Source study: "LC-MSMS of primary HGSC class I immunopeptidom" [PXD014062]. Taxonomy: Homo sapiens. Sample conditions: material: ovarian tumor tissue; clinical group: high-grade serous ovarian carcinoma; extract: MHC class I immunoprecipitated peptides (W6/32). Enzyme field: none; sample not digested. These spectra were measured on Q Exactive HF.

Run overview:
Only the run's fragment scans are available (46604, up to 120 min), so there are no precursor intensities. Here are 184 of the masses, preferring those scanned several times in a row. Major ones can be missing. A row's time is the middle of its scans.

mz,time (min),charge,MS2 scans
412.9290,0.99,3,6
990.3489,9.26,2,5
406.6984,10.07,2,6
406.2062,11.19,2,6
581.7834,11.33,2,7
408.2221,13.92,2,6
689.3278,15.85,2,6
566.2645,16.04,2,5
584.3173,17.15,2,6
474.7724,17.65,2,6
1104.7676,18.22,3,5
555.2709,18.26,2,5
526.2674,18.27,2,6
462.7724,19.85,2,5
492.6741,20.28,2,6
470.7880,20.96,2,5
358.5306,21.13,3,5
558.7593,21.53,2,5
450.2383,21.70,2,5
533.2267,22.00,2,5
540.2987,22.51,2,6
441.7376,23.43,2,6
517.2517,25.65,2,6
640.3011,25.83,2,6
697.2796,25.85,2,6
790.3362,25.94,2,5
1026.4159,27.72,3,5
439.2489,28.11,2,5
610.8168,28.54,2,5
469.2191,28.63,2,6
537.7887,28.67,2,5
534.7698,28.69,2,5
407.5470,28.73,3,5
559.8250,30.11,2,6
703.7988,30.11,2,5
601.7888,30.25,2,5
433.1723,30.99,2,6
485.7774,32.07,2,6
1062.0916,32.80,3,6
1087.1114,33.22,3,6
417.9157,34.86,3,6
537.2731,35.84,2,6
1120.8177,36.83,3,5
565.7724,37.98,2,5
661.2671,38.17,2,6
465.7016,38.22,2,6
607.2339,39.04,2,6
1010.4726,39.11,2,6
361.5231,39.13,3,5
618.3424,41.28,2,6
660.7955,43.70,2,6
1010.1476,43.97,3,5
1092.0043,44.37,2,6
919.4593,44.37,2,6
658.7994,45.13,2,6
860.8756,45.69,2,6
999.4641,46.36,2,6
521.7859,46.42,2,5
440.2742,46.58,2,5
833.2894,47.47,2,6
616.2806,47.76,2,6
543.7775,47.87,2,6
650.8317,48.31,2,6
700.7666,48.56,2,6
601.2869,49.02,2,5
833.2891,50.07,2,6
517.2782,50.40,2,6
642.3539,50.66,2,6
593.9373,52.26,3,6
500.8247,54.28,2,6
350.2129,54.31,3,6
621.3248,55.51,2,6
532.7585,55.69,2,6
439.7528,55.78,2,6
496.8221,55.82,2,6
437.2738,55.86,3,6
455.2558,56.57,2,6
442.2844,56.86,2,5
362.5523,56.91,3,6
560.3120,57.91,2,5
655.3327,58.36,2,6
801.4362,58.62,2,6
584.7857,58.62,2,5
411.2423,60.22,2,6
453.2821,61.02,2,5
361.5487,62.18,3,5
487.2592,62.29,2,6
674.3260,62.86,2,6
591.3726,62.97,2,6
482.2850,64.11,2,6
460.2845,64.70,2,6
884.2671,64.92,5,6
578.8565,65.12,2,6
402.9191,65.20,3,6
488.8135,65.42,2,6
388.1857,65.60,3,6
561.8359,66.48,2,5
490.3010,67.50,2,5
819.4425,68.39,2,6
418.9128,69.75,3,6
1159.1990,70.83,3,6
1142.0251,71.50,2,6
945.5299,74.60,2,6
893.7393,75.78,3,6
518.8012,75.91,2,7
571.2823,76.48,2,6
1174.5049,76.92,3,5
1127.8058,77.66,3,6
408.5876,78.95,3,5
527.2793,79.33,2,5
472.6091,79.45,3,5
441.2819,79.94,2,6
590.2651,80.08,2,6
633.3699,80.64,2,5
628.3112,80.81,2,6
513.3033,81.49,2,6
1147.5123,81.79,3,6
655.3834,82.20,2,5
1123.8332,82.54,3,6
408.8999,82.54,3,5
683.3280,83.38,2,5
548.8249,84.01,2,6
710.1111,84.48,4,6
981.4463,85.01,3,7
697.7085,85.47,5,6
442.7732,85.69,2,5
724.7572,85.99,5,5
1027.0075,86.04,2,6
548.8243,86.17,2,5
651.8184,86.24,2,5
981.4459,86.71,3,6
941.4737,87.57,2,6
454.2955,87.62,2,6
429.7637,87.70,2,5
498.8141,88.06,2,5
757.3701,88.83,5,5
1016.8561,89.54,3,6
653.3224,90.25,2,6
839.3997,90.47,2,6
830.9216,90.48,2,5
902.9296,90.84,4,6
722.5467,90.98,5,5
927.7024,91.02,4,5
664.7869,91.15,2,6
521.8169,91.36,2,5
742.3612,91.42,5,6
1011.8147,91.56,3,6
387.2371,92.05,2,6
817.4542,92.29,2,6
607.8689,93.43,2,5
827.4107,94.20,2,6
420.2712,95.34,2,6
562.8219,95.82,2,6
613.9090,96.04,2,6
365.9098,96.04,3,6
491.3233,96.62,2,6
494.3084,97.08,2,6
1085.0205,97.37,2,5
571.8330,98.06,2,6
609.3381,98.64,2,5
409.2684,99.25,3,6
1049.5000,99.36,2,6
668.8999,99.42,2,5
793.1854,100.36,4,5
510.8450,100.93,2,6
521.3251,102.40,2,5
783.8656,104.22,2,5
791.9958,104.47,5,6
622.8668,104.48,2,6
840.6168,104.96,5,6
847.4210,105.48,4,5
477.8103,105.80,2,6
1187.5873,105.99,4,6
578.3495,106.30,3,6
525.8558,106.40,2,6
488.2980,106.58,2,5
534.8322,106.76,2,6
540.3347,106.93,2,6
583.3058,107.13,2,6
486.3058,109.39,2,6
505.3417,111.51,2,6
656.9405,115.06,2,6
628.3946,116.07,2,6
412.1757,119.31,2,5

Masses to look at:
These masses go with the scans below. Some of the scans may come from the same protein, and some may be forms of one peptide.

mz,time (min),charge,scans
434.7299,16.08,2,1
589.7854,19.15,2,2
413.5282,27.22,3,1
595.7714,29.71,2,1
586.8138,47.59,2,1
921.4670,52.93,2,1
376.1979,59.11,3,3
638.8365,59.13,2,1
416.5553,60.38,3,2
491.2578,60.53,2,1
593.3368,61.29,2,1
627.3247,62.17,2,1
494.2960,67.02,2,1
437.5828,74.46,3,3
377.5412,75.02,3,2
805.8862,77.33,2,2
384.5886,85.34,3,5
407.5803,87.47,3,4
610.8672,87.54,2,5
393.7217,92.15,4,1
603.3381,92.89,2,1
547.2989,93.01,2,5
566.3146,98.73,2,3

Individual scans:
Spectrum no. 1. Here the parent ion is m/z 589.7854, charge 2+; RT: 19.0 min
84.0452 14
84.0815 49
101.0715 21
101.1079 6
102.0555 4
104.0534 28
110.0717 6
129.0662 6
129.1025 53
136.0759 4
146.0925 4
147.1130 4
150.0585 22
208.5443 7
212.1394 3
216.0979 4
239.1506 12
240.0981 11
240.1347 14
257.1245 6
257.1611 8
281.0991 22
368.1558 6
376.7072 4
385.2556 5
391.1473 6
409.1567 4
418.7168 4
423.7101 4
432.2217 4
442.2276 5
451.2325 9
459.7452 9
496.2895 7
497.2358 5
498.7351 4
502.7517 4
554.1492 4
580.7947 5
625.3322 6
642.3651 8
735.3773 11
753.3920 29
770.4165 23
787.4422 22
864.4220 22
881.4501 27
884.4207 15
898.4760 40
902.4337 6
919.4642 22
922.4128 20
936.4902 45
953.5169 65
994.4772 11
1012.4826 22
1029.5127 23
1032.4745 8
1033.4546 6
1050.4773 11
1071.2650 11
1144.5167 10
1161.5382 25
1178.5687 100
Ions assigned:
ion	m/z
p	1178.5687
Imm-K-17	84.0815
b_7	898.4760
b_6-17	753.3920
Imm-M	104.0534
b_7-17	881.4501
b_8	1029.5127
b_6	770.4165
b_8-17	1012.4826
y_2	281.0991
y_1	150.0585
Imm-Q	101.0715
y_7	922.4128
Imm-E-18	84.0452
b_2-17	240.1347
b_2-18	239.1506
y_8	1050.4773
b_2	257.1611
b_4-18	496.2895
y_3-18	391.1473
b_5-17	625.3322
a_1	101.1079
y_8-17	1033.4546
b_3	385.2556
Imm-E	102.0555
b_6-18(2+)	376.7072
y_3	409.1567
Sequences that fit:
#1 KQKEQQQMM, 99%

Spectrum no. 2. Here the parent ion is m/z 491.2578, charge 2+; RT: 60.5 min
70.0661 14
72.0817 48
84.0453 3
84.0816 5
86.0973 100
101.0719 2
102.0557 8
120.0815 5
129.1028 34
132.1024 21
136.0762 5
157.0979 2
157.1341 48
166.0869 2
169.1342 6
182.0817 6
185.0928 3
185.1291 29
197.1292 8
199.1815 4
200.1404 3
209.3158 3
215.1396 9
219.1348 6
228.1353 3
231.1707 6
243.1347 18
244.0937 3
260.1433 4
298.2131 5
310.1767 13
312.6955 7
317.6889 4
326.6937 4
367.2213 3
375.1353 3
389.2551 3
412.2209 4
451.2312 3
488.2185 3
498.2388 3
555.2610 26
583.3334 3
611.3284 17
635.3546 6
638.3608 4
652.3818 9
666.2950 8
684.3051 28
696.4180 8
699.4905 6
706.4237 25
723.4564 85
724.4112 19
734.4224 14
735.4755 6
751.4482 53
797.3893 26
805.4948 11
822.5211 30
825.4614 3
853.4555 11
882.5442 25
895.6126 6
Ions assigned:
ion	m/z
Imm-L/I	86.0973
a_2	157.1341
b_2	185.1291
y_6	684.3051
y_7	797.3893
y_5	555.2610
y_2	310.1767
Imm-E	102.0557
y_6-18	666.2950
y_1	182.0817
Imm-Y	136.0762
Imm-K-17	84.0816
b_3	298.2131
EGGM internal	375.1353
Imm-E-18	84.0453
y_4	498.2388
EGG internal	244.0937
Sequences that fit:
#1 ALIEGGMKY, 99%

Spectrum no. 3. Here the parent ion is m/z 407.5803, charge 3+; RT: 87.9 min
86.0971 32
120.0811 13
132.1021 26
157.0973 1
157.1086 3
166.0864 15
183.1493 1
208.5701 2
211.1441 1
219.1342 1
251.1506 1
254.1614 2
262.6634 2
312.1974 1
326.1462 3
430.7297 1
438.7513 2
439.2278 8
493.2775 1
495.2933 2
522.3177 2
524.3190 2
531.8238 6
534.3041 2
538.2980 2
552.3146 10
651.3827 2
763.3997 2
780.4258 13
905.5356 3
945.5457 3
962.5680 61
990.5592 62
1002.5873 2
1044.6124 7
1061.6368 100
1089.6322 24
Ions assigned:
ion	m/z
a_9	1061.6368
b_8	990.5592
a_8	962.5680
Imm-L/I	86.0971
y_1	132.1021
b_9	1089.6322
b_6	780.4258
b_2	254.1614
b_6-17	763.3997
b_7-17(2+)	430.7297
Sequences that fit:
#1 RPSPWRPLVL, 90%

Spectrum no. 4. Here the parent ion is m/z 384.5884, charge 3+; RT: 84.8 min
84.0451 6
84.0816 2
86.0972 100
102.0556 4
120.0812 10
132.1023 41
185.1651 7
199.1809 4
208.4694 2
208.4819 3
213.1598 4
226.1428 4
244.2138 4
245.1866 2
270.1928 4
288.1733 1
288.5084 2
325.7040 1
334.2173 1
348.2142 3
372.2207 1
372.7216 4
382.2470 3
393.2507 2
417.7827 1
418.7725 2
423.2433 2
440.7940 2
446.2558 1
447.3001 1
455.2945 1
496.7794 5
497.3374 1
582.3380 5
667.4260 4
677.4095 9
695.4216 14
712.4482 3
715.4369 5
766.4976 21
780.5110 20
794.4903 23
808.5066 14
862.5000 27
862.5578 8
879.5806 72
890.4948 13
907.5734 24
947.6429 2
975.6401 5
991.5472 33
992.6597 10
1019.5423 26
Ions assigned:
ion	m/z
Imm-L/I	86.0972
a_9	879.5806
y_1	132.1023
b_9	907.5734
a_8	780.5110
b_8	808.5066
b_7	695.4216
b_7-18	677.4095
a_2	185.1651
b_2	213.1598
a_7	667.4260
b_7(2+)	348.2142
y_2	245.1866
Sequences that fit:
#1 VLRPGTALVLL, 55%
#2 APREKIVILL, 35%
Another sequence also explains some of the peaks.

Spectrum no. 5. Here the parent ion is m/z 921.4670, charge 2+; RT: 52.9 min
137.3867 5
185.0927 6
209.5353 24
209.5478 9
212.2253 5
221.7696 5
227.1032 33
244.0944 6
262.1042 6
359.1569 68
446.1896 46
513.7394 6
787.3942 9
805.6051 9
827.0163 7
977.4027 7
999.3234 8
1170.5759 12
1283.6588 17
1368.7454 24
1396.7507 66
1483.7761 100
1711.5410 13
Ions assigned:
ion	m/z
b_14	1483.7761
y_3	359.1569
b_13	1396.7507
y_4	446.1896
PE internal	227.1032
a_13	1368.7454
b_12	1283.6588
b_11	1170.5759
b_7	787.3942
y_2	262.1042
SP internal	185.0927
y_2-18	244.0944
Sequences that fit:
#1 LTEEASRPNTALISPEN, 90%

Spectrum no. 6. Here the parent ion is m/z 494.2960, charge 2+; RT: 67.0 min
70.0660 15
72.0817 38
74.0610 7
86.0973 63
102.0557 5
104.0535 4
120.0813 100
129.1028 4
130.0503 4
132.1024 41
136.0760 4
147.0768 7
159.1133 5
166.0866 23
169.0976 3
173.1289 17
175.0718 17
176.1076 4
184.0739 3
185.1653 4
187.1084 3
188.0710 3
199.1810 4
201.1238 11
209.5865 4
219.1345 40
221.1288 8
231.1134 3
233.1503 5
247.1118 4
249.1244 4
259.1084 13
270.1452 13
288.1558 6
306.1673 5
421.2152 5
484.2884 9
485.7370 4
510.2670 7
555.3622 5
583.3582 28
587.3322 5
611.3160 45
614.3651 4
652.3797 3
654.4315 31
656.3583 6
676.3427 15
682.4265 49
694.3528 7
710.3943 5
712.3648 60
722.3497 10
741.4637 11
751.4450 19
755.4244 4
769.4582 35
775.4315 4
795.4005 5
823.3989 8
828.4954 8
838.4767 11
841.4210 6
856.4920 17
Ions assigned:
ion	m/z
Imm-L/I	86.0973
b_6	682.4265
y_1	132.1024
y_2	219.1345
Imm-V	72.0817
b_7	769.4582
a_6	654.4315
b_5	583.3582
b_7-18	751.4450
SS internal	175.0718
b_8	856.4920
y_2-18	201.1238
b_8-18	838.4767
a_7	741.4637
b_4	484.2884
a_8	828.4954
SS-28 internal	147.0768
y_3-18	288.1558
y_3	306.1673
VS-28 internal	159.1133
a_5	555.3622
y_7	775.4315
a_2	185.1653
VS-18 internal	169.0976
VS internal	187.1084
Sequences that fit:
#1 LVRDVVSSL, 99%

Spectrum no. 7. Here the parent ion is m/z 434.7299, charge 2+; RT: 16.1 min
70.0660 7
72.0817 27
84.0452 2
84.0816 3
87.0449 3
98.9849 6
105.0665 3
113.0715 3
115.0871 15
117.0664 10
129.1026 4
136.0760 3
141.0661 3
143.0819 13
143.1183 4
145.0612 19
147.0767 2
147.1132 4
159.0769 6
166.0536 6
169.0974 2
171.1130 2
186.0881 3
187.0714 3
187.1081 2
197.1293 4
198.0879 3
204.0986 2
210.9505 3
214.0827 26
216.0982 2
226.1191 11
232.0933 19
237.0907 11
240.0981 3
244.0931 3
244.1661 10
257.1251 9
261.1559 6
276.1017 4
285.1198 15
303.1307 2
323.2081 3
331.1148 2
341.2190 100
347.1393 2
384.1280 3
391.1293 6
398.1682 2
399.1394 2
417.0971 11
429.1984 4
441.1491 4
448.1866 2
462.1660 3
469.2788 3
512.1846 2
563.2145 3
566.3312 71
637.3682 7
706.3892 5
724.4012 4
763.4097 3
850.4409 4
Ions assigned:
ion	m/z
y_3	341.2190
y_5	566.3312
b_3-18	214.0827
b_3	232.0933
b_2	145.0612
b_4-18	285.1198
PQ internal	226.1191
y_2	244.1661
a_2	117.0664
y_6	637.3682
Imm-P	70.0660
SA internal	159.0769
y_7-18	706.3892
y_1	147.1132
y_7	724.4012
y_1-18	129.1026
y_8-18	763.4097
y_4	469.2788
y_3-18	323.2081
SA-18 internal	141.0661
GSA-18 internal	198.0879
Imm-K-17	84.0816
a_3	204.0986
GSA internal	216.0982
b_4	303.1307
Imm-Q-17	84.0452
AP internal	169.0974
Sequences that fit:
#1 SGSAPQPPK, 99%

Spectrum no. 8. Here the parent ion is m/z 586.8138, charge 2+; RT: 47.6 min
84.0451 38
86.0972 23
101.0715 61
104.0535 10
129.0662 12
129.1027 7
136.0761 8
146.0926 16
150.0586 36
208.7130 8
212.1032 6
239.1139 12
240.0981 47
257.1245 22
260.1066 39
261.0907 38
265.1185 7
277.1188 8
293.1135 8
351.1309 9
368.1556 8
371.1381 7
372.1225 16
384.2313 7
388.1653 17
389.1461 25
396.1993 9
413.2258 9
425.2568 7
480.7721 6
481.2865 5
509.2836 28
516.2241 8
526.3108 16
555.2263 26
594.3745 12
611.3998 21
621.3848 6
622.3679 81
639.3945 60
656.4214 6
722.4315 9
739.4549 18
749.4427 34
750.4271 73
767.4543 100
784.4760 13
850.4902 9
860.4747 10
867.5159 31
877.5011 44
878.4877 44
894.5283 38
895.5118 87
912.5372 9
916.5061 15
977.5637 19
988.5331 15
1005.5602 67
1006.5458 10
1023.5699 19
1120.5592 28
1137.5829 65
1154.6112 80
Ions assigned:
ion	m/z
b_6	767.4543
b_7	895.5118
b_5-17	622.3679
b_6-17	750.4271
b_8-18	1005.5602
a_1	101.0715
b_5	639.3945
b_2-17	240.0981
b_7-17	878.4877
b_7-18	877.5011
y_2-18	260.1066
Imm-Q-17	84.0451
y_2-17	261.0907
y_1	150.0586
b_6-18	749.4427
a_7	867.5159
b_4-17	509.2836
y_3-17	389.1461
Imm-L/I	86.0972
b_2	257.1245
a_5	611.3998
b_8	1023.5699
a_6	739.4549
y_3-18	388.1653
b_4	526.3108
y_7	916.5061
b_2-18	239.1139
b_8-17	1006.5458
Imm-M	104.0535
b_3-17	396.1993
b_3	413.2258
y_4-18	516.2241
b_6(2+)	384.2313
b_5-18	621.3848
Sequences that fit:
#1 QQRLLQQQM, 99%

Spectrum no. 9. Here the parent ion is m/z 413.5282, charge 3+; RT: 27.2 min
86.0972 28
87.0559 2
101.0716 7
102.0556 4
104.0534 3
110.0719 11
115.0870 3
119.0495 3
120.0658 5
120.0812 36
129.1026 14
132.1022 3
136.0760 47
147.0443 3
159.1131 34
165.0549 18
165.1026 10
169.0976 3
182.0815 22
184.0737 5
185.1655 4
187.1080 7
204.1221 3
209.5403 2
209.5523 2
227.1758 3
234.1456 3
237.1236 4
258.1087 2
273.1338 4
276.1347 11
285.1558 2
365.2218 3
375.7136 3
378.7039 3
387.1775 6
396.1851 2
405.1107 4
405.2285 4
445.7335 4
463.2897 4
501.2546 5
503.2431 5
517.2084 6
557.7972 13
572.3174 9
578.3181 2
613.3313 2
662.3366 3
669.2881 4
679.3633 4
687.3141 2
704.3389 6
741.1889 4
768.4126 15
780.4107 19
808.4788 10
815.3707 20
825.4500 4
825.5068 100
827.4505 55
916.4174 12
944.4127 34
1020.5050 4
Ions assigned:
ion	m/z
Imm-Y	136.0760
Imm-F	120.0812
b_7	944.4127
Imm-L/I	86.0972
y_1	182.0815
b_6	815.3707
a_7	916.4174
Imm-H	110.0719
b_2	276.1347
Imm-Q	101.0716
Imm-E	102.0556
b_5	687.3141
Sequences that fit:
#1 FQHHHQELY, 99%

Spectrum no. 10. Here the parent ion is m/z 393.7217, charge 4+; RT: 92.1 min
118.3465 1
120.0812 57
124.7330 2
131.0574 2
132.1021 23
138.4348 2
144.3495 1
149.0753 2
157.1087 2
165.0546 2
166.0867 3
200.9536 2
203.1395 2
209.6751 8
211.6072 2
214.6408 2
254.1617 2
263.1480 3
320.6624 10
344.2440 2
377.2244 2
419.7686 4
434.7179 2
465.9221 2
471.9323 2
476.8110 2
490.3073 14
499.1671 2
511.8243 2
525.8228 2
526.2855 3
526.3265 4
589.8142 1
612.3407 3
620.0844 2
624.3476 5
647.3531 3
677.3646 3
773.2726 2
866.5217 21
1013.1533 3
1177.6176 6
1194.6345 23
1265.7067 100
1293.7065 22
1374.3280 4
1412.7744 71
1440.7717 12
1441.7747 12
Ions assigned:
ion	m/z
a_11	1265.7067
a_12	1412.7744
Imm-F	120.0812
b_10	1194.6345
y_1	132.1021
b_11	1293.7065
b_12 M+1	1441.7747
b_12	1440.7717
b_5(2+)	320.6624
b_10-17	1177.6176
b_11(2+)	647.3531
b_4(2+)	263.1480
b_7(2+)	434.7179
b_2	254.1617
Sequences that fit:
#1 RPRDDLDRLGVFL, 99%

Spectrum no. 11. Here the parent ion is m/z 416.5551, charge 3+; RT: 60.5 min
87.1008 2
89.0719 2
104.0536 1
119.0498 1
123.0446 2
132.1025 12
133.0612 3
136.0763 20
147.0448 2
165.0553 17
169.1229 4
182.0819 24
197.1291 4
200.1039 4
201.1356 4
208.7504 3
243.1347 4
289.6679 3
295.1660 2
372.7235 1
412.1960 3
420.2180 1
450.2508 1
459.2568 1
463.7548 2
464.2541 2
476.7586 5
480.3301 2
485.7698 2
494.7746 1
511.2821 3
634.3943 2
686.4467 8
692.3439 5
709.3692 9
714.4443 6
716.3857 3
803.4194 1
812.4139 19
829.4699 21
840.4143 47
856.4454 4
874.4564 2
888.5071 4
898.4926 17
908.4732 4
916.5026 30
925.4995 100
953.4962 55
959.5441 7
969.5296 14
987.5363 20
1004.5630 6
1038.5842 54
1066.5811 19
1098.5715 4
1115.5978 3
Ions assigned:
ion	m/z
a_7	925.4995
b_7	953.4962
a_8	1038.5842
b_6	840.4143
y_1	182.0819
Imm-Y	136.0763
a_6	812.4139
b_8	1066.5811
b_5	709.3692
b_5-17	692.3439
b_4(2+)	289.6679
b_6-17(2+)	412.1960
y_2	295.1660
Imm-M	104.0536
Sequences that fit:
#1 RQHRMMILY, 99%
Further peaks fit a co-eluting peptide: LPRLPHDSAQL [z=3] - y_1 132.1025, b_4 480.3301, b_6 714.4443, b_7 829.4699, b_8 916.5026, b_9 987.5363, b_10 1115.5978

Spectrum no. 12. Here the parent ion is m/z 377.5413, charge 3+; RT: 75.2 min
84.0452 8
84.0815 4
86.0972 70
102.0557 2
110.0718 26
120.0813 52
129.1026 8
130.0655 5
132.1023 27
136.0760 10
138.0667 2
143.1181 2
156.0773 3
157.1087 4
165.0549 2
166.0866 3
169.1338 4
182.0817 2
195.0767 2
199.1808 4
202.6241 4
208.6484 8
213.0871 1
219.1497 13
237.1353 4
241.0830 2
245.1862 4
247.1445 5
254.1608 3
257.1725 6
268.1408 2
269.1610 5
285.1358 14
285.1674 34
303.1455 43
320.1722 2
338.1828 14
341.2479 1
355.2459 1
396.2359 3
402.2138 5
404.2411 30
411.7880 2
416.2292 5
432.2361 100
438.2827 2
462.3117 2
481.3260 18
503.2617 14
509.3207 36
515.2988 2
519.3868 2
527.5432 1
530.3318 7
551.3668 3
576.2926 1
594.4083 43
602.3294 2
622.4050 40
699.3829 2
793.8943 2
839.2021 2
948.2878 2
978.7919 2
Ions assigned:
ion	m/z
b_3	432.2361
Imm-F	120.0813
y_2	303.1455
b_2	285.1674
a_3	404.2411
Imm-H	110.0718
y_4	503.2617
TVH internal	338.1828
y_2-18	285.1358
Imm-Q-17	84.0452
a_2	257.1725
y_3	402.2138
VH internal	237.1353
y_1	166.0866
y_6	699.3829
TVH-18 internal	320.1722
y_5	602.3294
b_2-17	268.1408
Sequences that fit:
#1 RQFPVTVHF, 99%

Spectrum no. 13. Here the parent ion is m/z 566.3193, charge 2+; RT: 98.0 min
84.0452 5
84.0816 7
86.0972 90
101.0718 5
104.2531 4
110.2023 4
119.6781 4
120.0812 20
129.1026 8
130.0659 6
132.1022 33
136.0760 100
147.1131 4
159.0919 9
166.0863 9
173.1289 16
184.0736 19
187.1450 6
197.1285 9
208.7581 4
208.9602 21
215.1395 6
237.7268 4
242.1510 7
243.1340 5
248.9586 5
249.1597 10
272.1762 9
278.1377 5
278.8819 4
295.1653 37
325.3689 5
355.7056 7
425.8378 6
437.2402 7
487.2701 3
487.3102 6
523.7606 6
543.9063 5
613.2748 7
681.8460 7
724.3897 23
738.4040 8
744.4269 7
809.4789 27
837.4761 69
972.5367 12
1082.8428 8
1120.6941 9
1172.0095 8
Ions assigned:
ion	m/z
Imm-Y	136.0760
Imm-L/I	86.0972
b_7	837.4761
y_2	295.1653
y_1	132.1022
a_7	809.4789
b_6	724.3897
b_2	197.1285
Imm-W	159.0919
PRQGWL internal	738.4040
Imm-Q-17	84.0452
Imm-Q	101.0718
Sequences that fit:
#1 VPRQGWLYL, 75%
#2 something unlisted, 25%

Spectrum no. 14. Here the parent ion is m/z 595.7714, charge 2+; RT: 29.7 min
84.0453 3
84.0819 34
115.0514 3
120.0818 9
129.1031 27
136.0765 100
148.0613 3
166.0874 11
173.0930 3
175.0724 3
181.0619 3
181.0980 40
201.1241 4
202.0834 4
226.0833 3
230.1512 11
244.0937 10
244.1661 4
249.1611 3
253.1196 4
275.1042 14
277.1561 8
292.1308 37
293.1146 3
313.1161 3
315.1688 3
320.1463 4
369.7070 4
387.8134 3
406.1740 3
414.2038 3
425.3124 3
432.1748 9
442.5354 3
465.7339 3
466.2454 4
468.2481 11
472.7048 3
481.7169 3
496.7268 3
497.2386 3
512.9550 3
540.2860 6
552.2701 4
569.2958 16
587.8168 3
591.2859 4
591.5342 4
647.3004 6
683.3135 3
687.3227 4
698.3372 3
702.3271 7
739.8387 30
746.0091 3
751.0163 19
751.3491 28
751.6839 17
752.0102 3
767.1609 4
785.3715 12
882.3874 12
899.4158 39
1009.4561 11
Ions assigned:
ion	m/z
Imm-Y	136.0765
y_8	899.4158
b_2	292.1308
Imm-K-17	84.0819
y_5	569.2958
b_2-17	275.1042
y_7	785.3715
y_8-17	882.3874
y_4	468.2481
TK internal	230.1512
y_9-18	1009.4561
y_1	166.0874
Imm-F	120.0818
NSET internal	432.1748
y_5-17	552.2701
y_2	253.1196
NS internal	202.0834
y_6	698.3372
b_3	406.1740
SS internal	175.0724
Imm-E-18	84.0453
Sequences that fit:
#1 YQNSETKSSF, 99%

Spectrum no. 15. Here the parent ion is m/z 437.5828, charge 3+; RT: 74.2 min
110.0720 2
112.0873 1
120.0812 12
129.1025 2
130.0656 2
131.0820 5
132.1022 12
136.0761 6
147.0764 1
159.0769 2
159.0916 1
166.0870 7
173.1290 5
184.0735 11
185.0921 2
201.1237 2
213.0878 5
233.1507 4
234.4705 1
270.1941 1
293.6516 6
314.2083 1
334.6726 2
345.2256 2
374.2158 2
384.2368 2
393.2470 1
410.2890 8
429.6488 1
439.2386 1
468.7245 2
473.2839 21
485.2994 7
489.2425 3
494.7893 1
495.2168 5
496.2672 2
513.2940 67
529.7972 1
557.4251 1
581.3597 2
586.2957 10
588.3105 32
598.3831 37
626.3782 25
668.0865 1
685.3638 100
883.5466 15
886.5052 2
Ions assigned:
ion	m/z
y_6	685.3638
b_4	513.2940
a_5	598.3831
y_5	588.3105
b_5	626.3782
y_4	473.2839
a_4	485.2994
PD internal	213.0878
y_6-17(2+)	334.6726
b_4-17	496.2672
y_3	345.2256
PD-28 internal	185.0921
Imm-R-17	112.0873
b_2	270.1941
Imm-W	159.0916
Sequences that fit:
#1 RLWGIPDQARV, 99%

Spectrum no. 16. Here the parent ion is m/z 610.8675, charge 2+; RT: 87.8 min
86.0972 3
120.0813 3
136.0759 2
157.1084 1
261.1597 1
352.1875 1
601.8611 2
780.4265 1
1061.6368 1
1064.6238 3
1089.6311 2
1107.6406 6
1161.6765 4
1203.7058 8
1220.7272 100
Ions assigned:
ion	m/z
p	1220.7272
Imm-L/I	86.0972
y_9	1064.6238
b_9	1089.6311
p-18(2+)	601.8611
a_9	1061.6368
b_6	780.4265
Sequences that fit:
#1 RPSPWRPLVL, 90%

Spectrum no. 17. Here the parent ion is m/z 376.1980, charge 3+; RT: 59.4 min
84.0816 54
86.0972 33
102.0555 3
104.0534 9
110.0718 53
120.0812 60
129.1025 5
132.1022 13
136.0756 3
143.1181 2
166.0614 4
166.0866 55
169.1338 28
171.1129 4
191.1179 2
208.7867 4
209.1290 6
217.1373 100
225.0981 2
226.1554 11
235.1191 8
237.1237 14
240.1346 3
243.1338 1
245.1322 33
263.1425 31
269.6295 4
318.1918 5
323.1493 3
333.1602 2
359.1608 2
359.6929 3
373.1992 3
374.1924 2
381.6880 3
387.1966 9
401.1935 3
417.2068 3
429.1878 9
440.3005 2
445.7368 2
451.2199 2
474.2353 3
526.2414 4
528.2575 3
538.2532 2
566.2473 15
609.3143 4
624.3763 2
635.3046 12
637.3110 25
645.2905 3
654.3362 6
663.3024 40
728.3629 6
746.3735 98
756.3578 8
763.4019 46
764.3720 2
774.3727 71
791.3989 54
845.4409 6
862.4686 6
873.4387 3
Ions assigned:
ion	m/z
b_7-17	774.3727
Imm-F	120.0812
y_1	166.0866
Imm-K-17	84.0816
b_7	791.3989
Imm-H	110.0718
a_7	763.4019
PHSGFH internal	663.3024
b_5-18(2+)	245.1322
b_6-17	637.3110
y_2	237.1237
b_2	226.1554
b_7-18(2+)	387.1966
HSGF internal	429.1878
PH internal	235.1191
b_6	654.3362
b_2-17	209.1290
PHSGF internal	526.2414
VA internal	171.1129
b_8-17	873.4387
VA-28 internal	143.1181
y_7	764.3720
b_8(2+)	445.7368
y_8(2+)	451.2199
HS internal	225.0981
Sequences that fit:
#1 KPHSGFHVAF, 99%

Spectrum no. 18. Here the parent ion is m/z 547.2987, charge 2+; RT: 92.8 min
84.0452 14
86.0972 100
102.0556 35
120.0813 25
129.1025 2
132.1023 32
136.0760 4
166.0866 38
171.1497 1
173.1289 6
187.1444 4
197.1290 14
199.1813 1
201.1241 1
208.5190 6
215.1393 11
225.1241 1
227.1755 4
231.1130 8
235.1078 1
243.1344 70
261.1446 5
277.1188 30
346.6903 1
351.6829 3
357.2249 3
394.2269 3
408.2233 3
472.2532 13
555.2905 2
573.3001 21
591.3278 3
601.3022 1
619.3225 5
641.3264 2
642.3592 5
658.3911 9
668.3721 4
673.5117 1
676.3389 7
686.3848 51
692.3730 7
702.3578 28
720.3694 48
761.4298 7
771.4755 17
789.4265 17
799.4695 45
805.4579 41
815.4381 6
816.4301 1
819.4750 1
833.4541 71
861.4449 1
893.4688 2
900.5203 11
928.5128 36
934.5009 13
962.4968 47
Ions assigned:
ion	m/z
Imm-L/I	86.0972
b_7	833.4541
y_2-18	243.1344
b_6	720.3694
b_8	962.4968
a_7	805.4579
Imm-E	102.0556
y_1	132.1023
b_6-18	702.3578
Imm-F	120.0813
Imm-E-18	84.0452
TL-18 internal	197.1290
b_4	472.2532
a_8	934.5009
TL internal	215.1393
a_6	692.3730
b_7-18	815.4381
a_2	173.1289
y_2	261.1446
b_5	619.3225
TL-28 internal	187.1444
b_6-18(2+)	351.6829
a_5	591.3278
b_3	357.2249
b_7-18(2+)	408.2233
y_7	893.4688
b_7-17	816.4301
b_2	201.1241
Sequences that fit:
#1 TVRDFTLEL, 99%

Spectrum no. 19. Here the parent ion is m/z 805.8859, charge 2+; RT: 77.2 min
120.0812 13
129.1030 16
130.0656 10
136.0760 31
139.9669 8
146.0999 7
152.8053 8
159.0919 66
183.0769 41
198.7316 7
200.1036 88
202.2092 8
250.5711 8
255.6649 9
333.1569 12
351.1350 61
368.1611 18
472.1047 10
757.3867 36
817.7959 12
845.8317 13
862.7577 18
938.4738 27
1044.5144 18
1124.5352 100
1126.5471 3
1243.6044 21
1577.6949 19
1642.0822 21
Ions assigned:
ion	m/z
y_10	1124.5352
b_2	200.1036
Imm-W	159.0919
b_2-17	183.0769
Imm-Y	136.0760
y_8	938.4738
b_13	1243.6044
y_2	368.1611
Sequences that fit:
#1 AQMGVGEGKSIGQWY, 90%

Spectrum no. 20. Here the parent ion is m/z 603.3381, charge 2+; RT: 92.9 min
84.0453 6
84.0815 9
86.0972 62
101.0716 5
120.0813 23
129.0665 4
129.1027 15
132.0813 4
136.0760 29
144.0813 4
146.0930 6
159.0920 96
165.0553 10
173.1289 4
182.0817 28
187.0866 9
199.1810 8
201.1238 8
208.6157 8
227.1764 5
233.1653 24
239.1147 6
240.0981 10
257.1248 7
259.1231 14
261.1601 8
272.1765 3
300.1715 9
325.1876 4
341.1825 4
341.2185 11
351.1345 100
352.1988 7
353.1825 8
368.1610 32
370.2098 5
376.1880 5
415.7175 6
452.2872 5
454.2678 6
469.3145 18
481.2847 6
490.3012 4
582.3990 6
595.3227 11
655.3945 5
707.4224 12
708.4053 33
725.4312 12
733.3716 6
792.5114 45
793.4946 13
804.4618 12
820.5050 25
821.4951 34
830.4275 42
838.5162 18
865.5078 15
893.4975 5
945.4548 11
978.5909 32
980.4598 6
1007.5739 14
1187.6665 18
Ions assigned:
ion	m/z
Imm-W	159.0920
Imm-L/I	86.0972
b_7-17	821.4951
b_6-17	708.4053
y_2	368.1610
Imm-Y	136.0760
y_1	182.0817
b_7-18	820.5050
b_7	838.5162
IKNI internal	469.3145
b_8-17	1007.5739
b_6	725.4312
b_6-18	707.4224
NIL internal	341.2185
b_5-17	595.3227
b_2-17	240.0981
LW internal	300.1715
Imm-K-17	84.0815
b_3-17	353.1825
IL-28 internal	199.1810
b_2	257.1248
b_3-18	352.1988
Imm-Q-17	84.0453
b_2-18	239.1147
a_1	101.0716
b_3	370.2098
IL internal	227.1764
LW-28 internal	272.1765
Sequences that fit:
#1 QQIKNILWY, 99%

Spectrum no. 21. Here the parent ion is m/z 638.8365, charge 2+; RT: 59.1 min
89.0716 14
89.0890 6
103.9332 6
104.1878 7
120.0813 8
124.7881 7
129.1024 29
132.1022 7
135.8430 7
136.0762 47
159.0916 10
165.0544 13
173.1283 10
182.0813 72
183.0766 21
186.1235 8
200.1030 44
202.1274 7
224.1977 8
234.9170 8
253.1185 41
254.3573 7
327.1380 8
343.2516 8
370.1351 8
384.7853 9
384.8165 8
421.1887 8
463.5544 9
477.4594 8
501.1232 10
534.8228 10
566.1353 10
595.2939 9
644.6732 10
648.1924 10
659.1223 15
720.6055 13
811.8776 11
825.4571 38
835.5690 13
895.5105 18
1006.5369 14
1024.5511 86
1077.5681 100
Ions assigned:
ion	m/z
y_9	1077.5681
b_9	1024.5511
y_1	182.0813
Imm-Y	136.0762
b_2	200.1030
y_2	253.1185
b_2-17	183.0766
b_8	895.5105
y_8	1006.5369
Sequences that fit:
#1 AQAQLRNLEAY, 99%

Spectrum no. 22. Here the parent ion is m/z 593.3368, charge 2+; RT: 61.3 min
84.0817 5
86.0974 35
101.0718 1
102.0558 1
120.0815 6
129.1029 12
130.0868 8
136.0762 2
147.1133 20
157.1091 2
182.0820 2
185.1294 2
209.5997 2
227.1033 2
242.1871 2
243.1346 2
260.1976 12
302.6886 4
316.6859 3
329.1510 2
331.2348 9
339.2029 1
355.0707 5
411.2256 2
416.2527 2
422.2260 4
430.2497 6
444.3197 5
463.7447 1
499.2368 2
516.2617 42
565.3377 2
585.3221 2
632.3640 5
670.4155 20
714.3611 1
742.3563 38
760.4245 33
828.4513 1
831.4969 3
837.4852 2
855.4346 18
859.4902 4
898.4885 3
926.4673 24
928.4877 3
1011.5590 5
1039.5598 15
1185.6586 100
Ions assigned:
ion	m/z
b_4	516.2617
b_6	742.3563
Imm-L/I	86.0974
y_1	147.1133
y_6	670.4155
b_7	855.4346
b_9	1039.5598
y_1-18	129.1029
y_2	260.1976
y_3	331.2348
y_1-17	130.0868
Imm-K-17	84.0817
y_9-18	1011.5590
y_4	444.3197
y_2-18	242.1871
b_4-17	499.2368
PEIA internal	411.2256
PE internal	227.1033
EI internal	243.1346
IA internal	185.1294
Imm-E	102.0558
a_6	714.3611
b_8(2+)	463.7447
Sequences that fit:
#1 RIMDPEIALK, 99%
Further peaks fit a co-eluting peptide: RQHPIQVFY [z=2] - y_1 182.0820, y_2 329.1510, b_3 422.2260, b_5 632.3640, b_6 760.4245, b_7 859.4902

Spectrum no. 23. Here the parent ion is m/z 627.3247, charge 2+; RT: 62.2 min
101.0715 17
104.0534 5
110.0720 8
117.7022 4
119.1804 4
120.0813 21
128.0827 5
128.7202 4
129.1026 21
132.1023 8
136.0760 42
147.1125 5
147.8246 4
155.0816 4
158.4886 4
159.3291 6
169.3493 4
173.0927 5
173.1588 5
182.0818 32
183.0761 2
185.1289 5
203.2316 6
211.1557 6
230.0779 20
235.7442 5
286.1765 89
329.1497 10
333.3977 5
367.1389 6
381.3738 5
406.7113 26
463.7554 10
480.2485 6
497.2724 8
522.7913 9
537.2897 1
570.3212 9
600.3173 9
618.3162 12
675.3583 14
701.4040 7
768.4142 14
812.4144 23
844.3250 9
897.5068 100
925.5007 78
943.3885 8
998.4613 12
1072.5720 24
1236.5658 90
Ions assigned:
ion	m/z
a_7	897.5068
b_7	925.5007
Imm-Y	136.0760
y_1	182.0818
b_6(2+)	406.7113
b_8	1072.5720
b_6	812.4144
Imm-F	120.0813
Imm-Q	101.0715
b_5	675.3583
p-18(2+)	618.3162
y_2	329.1497
Imm-H	110.0720
Sequences that fit:
#1 KQRFDHIFY, 70%
#2 REKNFHIFY, 30%
Another sequence also explains some of the peaks.

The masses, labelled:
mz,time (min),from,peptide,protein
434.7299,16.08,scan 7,SGSAPQPPK,DNALI1
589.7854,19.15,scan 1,KQKEQQQMM,GBP4 (or a close relative)
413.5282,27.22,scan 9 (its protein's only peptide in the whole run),FQHHHQELY,HOXC4 (rests on one peptide)
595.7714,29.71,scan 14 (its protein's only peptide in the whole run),YQNSETKSSF,TMTC2 (rests on one peptide)
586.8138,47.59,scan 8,QQRLLQQQM,EP300
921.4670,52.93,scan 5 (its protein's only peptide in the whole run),LTEEASRPNTALISPEN,WDR7 (rests on one peptide)
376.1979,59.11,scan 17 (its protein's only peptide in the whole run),KPHSGFHVAF,MICU2 (rests on one peptide)
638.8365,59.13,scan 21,AQAQLRNLEAY,PPAN
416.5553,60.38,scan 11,RQHRMMILY,SNRNP200
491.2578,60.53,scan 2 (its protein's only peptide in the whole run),ALIEGGMKY,PTP4A1 (rests on one peptide)
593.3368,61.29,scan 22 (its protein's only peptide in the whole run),RIMDPEIALK,CSTF2T (rests on one peptide)
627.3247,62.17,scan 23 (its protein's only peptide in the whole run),KQRFDHIFY (uncertain),"ALDH3A2, if the peptide is right (rests on one peptide)"
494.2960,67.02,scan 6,LVRDVVSSL,PPAN
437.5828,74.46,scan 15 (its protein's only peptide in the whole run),RLWGIPDQARV,CMTR1 (rests on one peptide)
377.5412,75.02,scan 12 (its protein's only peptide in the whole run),RQFPVTVHF,DHX37 (rests on one peptide)
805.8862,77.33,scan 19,AQMGVGEGKSIGQWY,ATG4B
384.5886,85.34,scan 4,VLRPGTALVLL (uncertain),-
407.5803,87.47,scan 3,RPSPWRPLVL,ATG4B
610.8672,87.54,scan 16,RPSPWRPLVL,ATG4B
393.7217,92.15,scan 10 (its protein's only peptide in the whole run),RPRDDLDRLGVFL,TRIM14 (rests on one peptide)
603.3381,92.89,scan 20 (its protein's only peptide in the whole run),QQIKNILWY,UBE3B (rests on one peptide)
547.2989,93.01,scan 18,TVRDFTLEL,GBP4 (or a close relative)
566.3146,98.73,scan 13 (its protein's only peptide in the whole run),VPRQGWLYL (uncertain),"TBC1D9B (or a close relative), if the peptide is right (rests on one peptide)"

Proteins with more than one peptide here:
- Scans 1 and 18: 2 peptides of Guanylate-binding protein 4 (GBP4, Q96PP9). These scans cover residues 194-202 and 523-531 of its 640 residues. Each could also come from a close relative.
- Scans 3, 16 and 19: 2 peptides of Cysteine protease ATG4B (ATG4B, Q9Y4P1). These scans cover residues 129-143 and 215-224 of its 393 residues.
- Scans 6 and 21: 2 peptides of Suppressor of SWI4 1 homolog (PPAN, Q9NQ55). These scans cover residues 15-25 and 117-125 of its 473 residues.